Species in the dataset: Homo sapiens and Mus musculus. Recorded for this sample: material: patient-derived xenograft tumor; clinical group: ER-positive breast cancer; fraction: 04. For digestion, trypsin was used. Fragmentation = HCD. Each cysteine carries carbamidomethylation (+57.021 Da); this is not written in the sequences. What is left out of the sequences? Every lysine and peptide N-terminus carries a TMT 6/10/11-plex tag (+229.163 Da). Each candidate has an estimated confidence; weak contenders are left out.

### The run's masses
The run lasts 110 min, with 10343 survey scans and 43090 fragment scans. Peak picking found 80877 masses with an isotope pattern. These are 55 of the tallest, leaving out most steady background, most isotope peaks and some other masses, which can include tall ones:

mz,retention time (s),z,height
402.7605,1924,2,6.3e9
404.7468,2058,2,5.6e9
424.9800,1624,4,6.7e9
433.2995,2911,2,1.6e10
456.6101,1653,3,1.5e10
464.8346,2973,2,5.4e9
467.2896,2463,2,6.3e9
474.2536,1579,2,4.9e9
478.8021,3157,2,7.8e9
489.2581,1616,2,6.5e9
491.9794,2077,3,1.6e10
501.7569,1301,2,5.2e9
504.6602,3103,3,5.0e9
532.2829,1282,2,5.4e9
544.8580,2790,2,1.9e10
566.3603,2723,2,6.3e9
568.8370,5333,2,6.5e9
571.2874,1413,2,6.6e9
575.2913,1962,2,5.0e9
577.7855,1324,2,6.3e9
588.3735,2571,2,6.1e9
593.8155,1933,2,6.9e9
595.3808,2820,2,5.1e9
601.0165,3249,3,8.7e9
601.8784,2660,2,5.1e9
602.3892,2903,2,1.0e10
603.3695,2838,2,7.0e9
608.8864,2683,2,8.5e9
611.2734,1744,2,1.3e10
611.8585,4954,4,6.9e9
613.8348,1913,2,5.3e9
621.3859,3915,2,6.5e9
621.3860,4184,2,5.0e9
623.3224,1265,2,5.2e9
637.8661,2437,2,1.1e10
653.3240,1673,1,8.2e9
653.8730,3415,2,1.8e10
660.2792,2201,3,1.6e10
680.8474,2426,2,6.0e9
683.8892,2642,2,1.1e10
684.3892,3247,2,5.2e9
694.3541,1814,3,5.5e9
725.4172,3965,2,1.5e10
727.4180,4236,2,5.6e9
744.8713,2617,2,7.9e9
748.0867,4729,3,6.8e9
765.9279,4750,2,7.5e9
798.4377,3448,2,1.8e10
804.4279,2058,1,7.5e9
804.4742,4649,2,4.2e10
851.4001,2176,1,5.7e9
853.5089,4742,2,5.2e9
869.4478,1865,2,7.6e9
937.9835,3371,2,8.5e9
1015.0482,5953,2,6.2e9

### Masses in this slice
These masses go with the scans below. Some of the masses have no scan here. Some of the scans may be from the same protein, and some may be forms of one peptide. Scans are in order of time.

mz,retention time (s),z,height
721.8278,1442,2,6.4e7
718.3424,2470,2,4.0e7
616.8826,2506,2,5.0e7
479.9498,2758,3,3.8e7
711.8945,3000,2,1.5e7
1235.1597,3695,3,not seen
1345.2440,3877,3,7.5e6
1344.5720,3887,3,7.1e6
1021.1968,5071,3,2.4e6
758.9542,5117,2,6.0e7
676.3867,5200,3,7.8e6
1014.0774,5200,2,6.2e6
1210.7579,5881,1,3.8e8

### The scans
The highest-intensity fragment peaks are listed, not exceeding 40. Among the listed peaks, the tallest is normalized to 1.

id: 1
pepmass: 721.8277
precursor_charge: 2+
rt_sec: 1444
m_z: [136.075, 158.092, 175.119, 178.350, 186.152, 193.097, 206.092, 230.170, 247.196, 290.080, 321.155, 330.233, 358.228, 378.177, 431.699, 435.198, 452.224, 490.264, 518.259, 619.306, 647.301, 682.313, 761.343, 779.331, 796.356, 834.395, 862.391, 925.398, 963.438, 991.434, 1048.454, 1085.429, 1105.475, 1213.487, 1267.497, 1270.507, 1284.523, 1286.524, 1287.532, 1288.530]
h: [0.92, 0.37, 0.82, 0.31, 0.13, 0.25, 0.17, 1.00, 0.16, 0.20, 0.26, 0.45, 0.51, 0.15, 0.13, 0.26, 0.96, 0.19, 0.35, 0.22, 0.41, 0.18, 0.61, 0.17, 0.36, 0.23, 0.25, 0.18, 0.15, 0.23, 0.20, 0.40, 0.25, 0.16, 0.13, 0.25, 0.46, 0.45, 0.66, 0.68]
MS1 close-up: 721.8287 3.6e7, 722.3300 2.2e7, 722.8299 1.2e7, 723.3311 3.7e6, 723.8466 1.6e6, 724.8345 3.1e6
Candidate: QCENTEGGYR, 0.99
Fragment assignments: 230.170 (cleaved tag); 452.224 (y4); 136.075 (Y immonium); 175.119 (y1); 761.343 (b4); 358.228 (b1); 330.233 (a1); 647.301 (b3); 1085.429 (y9); 158.092 (y1-NH3); 796.356 (y7); 518.259 (b2); 435.198 (y4-NH3); 321.155 (y2-NH3); 862.391 (b5); 1105.475 (b8); 834.395 (a5); 991.434 (b6); 619.306 (a3); 1048.454 (b7); 290.080 (int(CE)); 490.264 (a2); 925.398 (y8); 682.313 (y6); 779.331 (y7-NH3); 963.438 (a6); 378.177 (y3-NH3)

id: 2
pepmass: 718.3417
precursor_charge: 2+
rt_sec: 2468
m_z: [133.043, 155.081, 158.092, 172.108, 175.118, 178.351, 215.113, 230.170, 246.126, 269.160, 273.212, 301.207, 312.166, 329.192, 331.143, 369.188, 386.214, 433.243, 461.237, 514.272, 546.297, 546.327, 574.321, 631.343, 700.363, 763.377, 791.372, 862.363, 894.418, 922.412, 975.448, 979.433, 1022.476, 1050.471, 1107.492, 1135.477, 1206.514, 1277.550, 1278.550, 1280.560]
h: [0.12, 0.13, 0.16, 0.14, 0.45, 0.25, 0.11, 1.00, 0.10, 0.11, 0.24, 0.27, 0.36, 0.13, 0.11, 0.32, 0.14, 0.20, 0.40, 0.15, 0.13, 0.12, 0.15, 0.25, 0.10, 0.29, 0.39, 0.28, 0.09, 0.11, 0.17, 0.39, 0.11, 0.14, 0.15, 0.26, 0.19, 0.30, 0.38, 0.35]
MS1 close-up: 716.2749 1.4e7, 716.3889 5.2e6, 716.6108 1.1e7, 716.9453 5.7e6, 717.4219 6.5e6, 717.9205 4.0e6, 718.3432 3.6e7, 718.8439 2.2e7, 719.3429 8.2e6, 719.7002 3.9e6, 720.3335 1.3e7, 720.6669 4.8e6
Candidate: ACLGCMGAGPGR, 0.99
Fragment assignments: 230.170 (cleaved tag); 175.118 (y1); 461.237 (b2); 791.372 (b5); 979.433 (b7); 312.166 (y3-NH3); 369.188 (y4-NH3); 763.377 (a5); 862.363 (y9); 301.207 (b1); 1135.477 (y11); 631.343 (b4); 273.212 (a1); 433.243 (a2); 975.448 (y10); 158.092 (y1-NH3); 574.321 (b3); 514.272 (y6); 1107.492 (b9); 386.214 (y4); 1050.471 (b8); 155.081 (int(GP)); 329.192 (y3); 546.327 (a3); 133.043 (C(cam) immonium); 331.143 (int(CLG)); 922.412 (b6); 1022.476 (a8); 215.113 (y2-NH3); 894.418 (a6)

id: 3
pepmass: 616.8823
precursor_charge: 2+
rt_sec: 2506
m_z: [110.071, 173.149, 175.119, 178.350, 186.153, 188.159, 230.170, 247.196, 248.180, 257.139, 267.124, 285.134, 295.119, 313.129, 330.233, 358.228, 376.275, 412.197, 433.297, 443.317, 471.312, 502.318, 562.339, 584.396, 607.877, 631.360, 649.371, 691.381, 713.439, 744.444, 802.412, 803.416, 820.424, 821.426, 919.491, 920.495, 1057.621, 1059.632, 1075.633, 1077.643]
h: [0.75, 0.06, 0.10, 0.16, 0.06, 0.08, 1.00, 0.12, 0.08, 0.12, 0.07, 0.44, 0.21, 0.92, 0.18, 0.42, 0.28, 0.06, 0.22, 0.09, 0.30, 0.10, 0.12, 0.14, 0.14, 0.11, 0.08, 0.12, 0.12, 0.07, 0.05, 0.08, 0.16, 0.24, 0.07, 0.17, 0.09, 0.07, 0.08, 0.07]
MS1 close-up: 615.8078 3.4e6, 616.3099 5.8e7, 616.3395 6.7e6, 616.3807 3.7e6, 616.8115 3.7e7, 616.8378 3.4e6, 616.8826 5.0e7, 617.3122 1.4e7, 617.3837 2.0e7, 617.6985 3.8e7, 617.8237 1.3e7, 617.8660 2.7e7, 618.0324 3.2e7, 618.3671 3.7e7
Candidate: QILSEGK, 0.90
Fragment assignments: 230.170 (cleaved tag); 358.228 (b1); 471.312 (b2); 376.275 (y1); 433.297 (y2); 330.233 (a1); 584.396 (b3); 607.877 (prec-H2O++); 562.339 (y3); 631.360 (y4-H2O); 443.317 (a2); 649.371 (y4); 744.444 (y5-H2O)

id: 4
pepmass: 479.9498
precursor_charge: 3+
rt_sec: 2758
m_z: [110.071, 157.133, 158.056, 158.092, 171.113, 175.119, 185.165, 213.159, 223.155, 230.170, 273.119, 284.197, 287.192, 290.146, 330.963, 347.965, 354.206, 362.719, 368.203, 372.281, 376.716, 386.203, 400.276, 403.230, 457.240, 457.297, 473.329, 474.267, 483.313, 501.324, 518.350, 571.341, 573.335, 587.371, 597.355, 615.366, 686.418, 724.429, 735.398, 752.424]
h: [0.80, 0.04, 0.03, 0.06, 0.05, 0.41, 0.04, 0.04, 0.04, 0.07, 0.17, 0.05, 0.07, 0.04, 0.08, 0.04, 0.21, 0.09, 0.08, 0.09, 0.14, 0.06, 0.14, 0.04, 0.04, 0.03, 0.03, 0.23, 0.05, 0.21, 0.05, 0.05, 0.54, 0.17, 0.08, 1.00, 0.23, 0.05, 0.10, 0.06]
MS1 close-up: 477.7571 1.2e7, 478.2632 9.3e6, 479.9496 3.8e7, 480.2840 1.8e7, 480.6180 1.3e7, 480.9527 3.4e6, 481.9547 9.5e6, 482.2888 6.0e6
Candidate: GITNHLVAIDR, 0.99
Fragment assignments: 615.366 (b4); 110.071 (H immonium); 573.335 (y5); 175.119 (y1); 474.267 (y4); 686.418 (y6); 501.324 (b3); 273.119 (y2-NH3); 587.371 (a4); 376.716 (b5++); 400.276 (b2); 735.398 (b5-NH3); 372.281 (a2); 368.203 (b5-NH3++); 597.355 (b4-H2O); 230.170 (cleaved tag); 287.192 (b1); 158.092 (y1-NH3); 386.203 (y3-NH3); 752.424 (b5); 724.429 (a5); 284.197 (int(LVA)); 483.313 (b3-H2O); 171.113 (int(VA)); 213.159 (int(LV)); 403.230 (y3); 185.165 (int(LV-CO)); 457.240 (y4-NH3); 290.146 (y2); 473.329 (a3)

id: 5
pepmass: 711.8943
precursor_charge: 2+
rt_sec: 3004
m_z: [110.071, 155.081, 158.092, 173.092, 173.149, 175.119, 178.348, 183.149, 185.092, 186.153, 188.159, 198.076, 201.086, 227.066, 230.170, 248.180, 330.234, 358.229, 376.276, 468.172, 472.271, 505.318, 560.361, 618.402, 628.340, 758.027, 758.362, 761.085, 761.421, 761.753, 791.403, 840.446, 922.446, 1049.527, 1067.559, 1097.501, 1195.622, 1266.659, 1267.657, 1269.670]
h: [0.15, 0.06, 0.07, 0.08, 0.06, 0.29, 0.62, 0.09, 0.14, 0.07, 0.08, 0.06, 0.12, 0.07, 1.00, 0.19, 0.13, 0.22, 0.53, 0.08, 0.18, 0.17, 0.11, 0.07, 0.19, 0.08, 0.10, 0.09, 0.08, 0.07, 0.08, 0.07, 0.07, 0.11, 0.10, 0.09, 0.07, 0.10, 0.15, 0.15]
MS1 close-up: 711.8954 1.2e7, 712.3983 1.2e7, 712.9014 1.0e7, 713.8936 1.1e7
Candidate: QMEGICVK, 0.90
Fragment assignments: 230.170 (cleaved tag); 376.276 (y1); 358.229 (b1); 330.234 (a1)

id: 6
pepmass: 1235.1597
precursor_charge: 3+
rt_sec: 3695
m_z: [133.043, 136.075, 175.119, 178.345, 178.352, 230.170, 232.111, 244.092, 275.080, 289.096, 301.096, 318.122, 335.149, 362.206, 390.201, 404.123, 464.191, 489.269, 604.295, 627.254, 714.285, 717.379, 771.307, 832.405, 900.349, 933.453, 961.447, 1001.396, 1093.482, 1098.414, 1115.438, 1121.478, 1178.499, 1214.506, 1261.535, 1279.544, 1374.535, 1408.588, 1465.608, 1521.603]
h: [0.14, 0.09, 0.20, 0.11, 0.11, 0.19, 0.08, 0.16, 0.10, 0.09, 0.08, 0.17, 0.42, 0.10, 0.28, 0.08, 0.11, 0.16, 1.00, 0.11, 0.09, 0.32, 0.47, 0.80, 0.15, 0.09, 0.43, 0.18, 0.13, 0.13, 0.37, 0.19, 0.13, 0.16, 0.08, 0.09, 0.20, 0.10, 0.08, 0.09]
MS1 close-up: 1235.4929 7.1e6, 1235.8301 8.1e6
Candidate: CVDIDECGTEGANCGADQFCVNTEGSYECR at M+1, 0.95
Fragment assignments: 604.295 (b3); 832.405 (b5); 771.307 (y6); 961.447 (b6); 335.149 (y2); 1115.438 (y9); 717.379 (b4); 390.201 (b1); 175.119 (y1); 1374.535 (y11); 230.170 (cleaved tag); 1121.478 (b7); 1001.396 (y8); 318.122 (y2-NH3); 244.092 (int(DQ)); 489.269 (b2); 1214.506 (y10); 900.349 (y7); 133.043 (C(cam) immonium); 1098.414 (y9-NH3); 1178.499 (b8); 1093.482 (a7); 464.191 (y3); 627.254 (y4); 275.080 (int(NC)); 1408.588 (b10); 362.206 (a1); 933.453 (a6); 289.096 (int(CGA)); 136.075 (Y immonium); 1521.603 (y12); 714.285 (y5); 1279.544 (b9); 1465.608 (b11); 404.123 (int(CGAD)); 1261.535 (b9-H2O)

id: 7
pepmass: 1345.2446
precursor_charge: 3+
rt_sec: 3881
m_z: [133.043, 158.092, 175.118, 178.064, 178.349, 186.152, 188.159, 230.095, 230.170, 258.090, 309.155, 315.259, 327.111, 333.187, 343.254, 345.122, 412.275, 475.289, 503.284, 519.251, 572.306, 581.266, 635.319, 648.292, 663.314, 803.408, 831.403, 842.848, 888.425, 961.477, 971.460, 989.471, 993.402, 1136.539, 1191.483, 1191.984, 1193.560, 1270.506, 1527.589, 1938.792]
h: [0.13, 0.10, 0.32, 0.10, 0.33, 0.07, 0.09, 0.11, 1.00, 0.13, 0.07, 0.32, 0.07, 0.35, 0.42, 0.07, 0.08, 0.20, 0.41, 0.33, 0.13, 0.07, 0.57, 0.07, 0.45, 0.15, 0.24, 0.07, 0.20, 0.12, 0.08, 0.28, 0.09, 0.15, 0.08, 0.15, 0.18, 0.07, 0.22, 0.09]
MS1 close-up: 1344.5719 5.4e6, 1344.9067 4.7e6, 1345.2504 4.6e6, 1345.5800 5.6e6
Candidate: LCCPAGTFGPSCLPCPGGTERPCGGYGQCEGEGTR at M+2, 0.90
Fragment assignments: 230.170 (cleaved tag); 635.319 (a3); 663.314 (b3); 343.254 (b1); 503.284 (b2); 333.187 (y3); 519.251 (y5); 315.259 (a1); 175.118 (y1); 989.471 (b7); 831.403 (b5); 1527.589 (y14); 888.425 (b6); 475.289 (a2); 1193.560 (b9); 1191.984 (y22++ isotope); 1136.539 (b8); 803.408 (a5); 258.090 (int(CP)); 133.043 (C(cam) immonium); 961.477 (a7); 230.095 (int(CP-CO)); 158.092 (y1-NH3); 993.402 (y9); 971.460 (b7-H2O); 1191.483 (y22++); 345.122 (int(PSC)); 648.292 (y6); 1270.506 (y12); 327.111 (int(PSC-H2O))

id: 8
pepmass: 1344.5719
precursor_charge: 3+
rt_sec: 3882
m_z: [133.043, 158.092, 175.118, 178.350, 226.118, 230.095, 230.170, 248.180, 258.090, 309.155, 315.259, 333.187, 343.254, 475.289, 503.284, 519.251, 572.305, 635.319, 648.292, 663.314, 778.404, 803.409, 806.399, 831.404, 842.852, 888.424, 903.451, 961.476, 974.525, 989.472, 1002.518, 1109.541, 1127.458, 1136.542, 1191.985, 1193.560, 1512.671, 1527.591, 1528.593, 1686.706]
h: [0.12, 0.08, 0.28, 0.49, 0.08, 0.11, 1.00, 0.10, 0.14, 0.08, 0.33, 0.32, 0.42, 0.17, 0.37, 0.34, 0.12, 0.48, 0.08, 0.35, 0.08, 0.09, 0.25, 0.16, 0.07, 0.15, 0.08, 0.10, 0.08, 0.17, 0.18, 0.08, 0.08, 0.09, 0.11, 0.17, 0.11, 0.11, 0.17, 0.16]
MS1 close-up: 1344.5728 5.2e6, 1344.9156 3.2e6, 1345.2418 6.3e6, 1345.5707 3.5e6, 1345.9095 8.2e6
Candidate: LCCPAGTFGPSCLPCPGGTERPCGGYGQCEGEGTR, 0.90
Fragment assignments: 230.170 (cleaved tag); 635.319 (a3); 343.254 (b1); 503.284 (b2); 663.314 (b3); 519.251 (y5); 315.259 (a1); 333.187 (y3); 175.118 (y1); 989.472 (b7); 475.289 (a2); 1528.593 (y14 isotope); 1193.560 (b9); 831.404 (b5); 888.424 (b6); 258.090 (int(CP)); 133.043 (C(cam) immonium); 1527.591 (y14); 230.095 (int(CP-CO)); 961.476 (a7); 803.409 (a5); 1136.542 (b8); 158.092 (y1-NH3); 226.118 (int(PAG)); 648.292 (y6)

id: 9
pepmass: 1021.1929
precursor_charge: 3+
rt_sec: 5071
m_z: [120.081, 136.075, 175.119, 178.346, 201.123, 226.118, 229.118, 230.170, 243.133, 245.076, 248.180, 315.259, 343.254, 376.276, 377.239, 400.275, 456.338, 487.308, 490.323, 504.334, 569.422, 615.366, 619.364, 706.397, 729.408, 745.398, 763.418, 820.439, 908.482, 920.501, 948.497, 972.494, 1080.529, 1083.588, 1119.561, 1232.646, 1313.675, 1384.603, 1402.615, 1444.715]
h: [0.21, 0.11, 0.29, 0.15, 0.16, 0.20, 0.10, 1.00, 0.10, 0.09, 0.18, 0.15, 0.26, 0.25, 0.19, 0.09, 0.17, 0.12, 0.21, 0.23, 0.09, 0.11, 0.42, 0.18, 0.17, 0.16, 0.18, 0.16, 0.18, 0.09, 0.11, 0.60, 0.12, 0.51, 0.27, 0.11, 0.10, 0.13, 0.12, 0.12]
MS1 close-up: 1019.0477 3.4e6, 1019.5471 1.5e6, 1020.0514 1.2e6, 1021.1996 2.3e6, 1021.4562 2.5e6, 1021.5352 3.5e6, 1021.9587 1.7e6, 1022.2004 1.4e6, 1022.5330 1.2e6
Candidate: GISQNAGDFLQGSIMTEPQITQVNQR, 0.90
Fragment assignments: 230.170 (cleaved tag); 972.494 (b8); 1083.588 (y9); 175.119 (y1); 1119.561 (b9); 120.081 (F immonium); 729.408 (b5); 745.398 (y6); 1444.715 (y12); 487.308 (b3); 615.366 (b4); 1232.646 (b10); 1313.675 (y11); 400.275 (b2)

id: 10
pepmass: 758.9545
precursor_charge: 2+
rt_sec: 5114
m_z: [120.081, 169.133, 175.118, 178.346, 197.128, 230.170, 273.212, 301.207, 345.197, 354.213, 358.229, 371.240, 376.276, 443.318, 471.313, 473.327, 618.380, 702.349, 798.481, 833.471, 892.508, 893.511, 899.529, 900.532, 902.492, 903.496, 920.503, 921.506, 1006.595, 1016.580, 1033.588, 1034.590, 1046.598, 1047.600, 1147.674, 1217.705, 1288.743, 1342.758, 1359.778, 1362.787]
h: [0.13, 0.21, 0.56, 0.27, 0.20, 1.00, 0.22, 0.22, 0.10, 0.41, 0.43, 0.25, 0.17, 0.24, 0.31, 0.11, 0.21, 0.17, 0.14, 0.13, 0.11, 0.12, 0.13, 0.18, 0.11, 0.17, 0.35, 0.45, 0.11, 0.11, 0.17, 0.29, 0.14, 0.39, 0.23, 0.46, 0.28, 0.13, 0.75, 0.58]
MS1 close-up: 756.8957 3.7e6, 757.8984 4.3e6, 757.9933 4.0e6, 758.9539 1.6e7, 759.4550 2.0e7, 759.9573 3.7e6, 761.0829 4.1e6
Candidate: AGIFTGGSLLPVR, 0.99
Fragment assignments: 230.170 (cleaved tag); 175.118 (y1); 358.229 (b2); 354.213 (y3-NH3); 920.503 (b8); 471.313 (b3); 371.240 (y3); 443.318 (a3); 301.207 (b1); 273.212 (a1); 618.380 (b4); 1033.588 (b9); 798.481 (y8); 1046.598 (y10); 120.081 (F immonium); 899.529 (y9); 833.471 (b7); 893.511 (a8 isotope); 892.508 (a8); 902.492 (b8-H2O)

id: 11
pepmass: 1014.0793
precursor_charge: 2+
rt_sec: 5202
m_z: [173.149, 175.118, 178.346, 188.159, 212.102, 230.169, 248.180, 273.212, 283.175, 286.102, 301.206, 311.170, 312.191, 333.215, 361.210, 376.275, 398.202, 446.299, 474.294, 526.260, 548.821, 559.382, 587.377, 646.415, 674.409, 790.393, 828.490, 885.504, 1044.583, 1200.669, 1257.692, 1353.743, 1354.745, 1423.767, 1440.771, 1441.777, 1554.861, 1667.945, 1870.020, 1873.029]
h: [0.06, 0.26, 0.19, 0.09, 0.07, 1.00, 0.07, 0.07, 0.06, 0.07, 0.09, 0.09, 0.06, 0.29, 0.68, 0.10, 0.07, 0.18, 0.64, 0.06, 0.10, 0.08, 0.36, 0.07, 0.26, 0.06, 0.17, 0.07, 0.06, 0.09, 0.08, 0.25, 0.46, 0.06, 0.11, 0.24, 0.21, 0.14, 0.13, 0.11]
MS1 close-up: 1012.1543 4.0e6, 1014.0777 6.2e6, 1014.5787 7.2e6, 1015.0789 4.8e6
Candidate: MLLSPGGVSQPLTASLAR, 0.90
Fragment assignments: 230.169 (cleaved tag); 361.210 (b1); 474.294 (b2); 587.377 (b3); 333.215 (a1); 175.118 (y1); 674.409 (b4); 1353.743 (y14); 446.299 (a2); 828.490 (b6); 1440.771 (y15); 311.170 (int(PGGV)); 559.382 (a3); 885.504 (b7); 212.102 (int(PGG)); 398.202 (int(PGGVS)); 646.415 (a4); 312.191 (int(PLT)); 526.260 (int(PGGVSQ))

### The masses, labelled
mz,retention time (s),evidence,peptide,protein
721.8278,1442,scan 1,QCENTEGGYR,CRELD1
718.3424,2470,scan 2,ACLGCMGAGPGR,CRELD1
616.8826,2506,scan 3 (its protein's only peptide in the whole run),QILSEGK,CASD1 (rests on one peptide)
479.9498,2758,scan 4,GITNHLVAIDR,Mpeg1
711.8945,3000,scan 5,QMEGICVK,CRELD1
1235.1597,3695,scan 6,CVDIDECGTEGANCGADQFCVNTEGSYECR at M+1,CRELD1
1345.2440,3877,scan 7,LCCPAGTFGPSCLPCPGGTERPCGGYGQCEGEGTR at M+2,CRELD1
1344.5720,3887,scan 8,LCCPAGTFGPSCLPCPGGTERPCGGYGQCEGEGTR,CRELD1
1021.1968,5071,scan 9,GISQNAGDFLQGSIMTEPQITQVNQR,ACOX1
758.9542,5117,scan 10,AGIFTGGSLLPVR,Mpeg1
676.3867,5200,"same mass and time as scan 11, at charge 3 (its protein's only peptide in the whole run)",MLLSPGGVSQPLTASLAR,CCDC137 (rests on one peptide)
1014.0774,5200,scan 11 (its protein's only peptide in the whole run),MLLSPGGVSQPLTASLAR,CCDC137 (rests on one peptide)
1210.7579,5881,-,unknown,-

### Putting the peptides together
- Scans 1, 2, 5, 6, 7 and 8: 5 peptides of Protein disulfide isomerase CRELD1 (CRELD1, Q96HD1, Homo sapiens). These scans cover residues 141-175, 243-272, 277-288, 320-329 and 338-345 of its 420 residues.
- Scans 4 and 10: 2 peptides of Macrophage-expressed gene 1 protein (Mpeg1, A1L314, Mus musculus). These scans cover residues 295-305 and 577-589 of its 713 residues.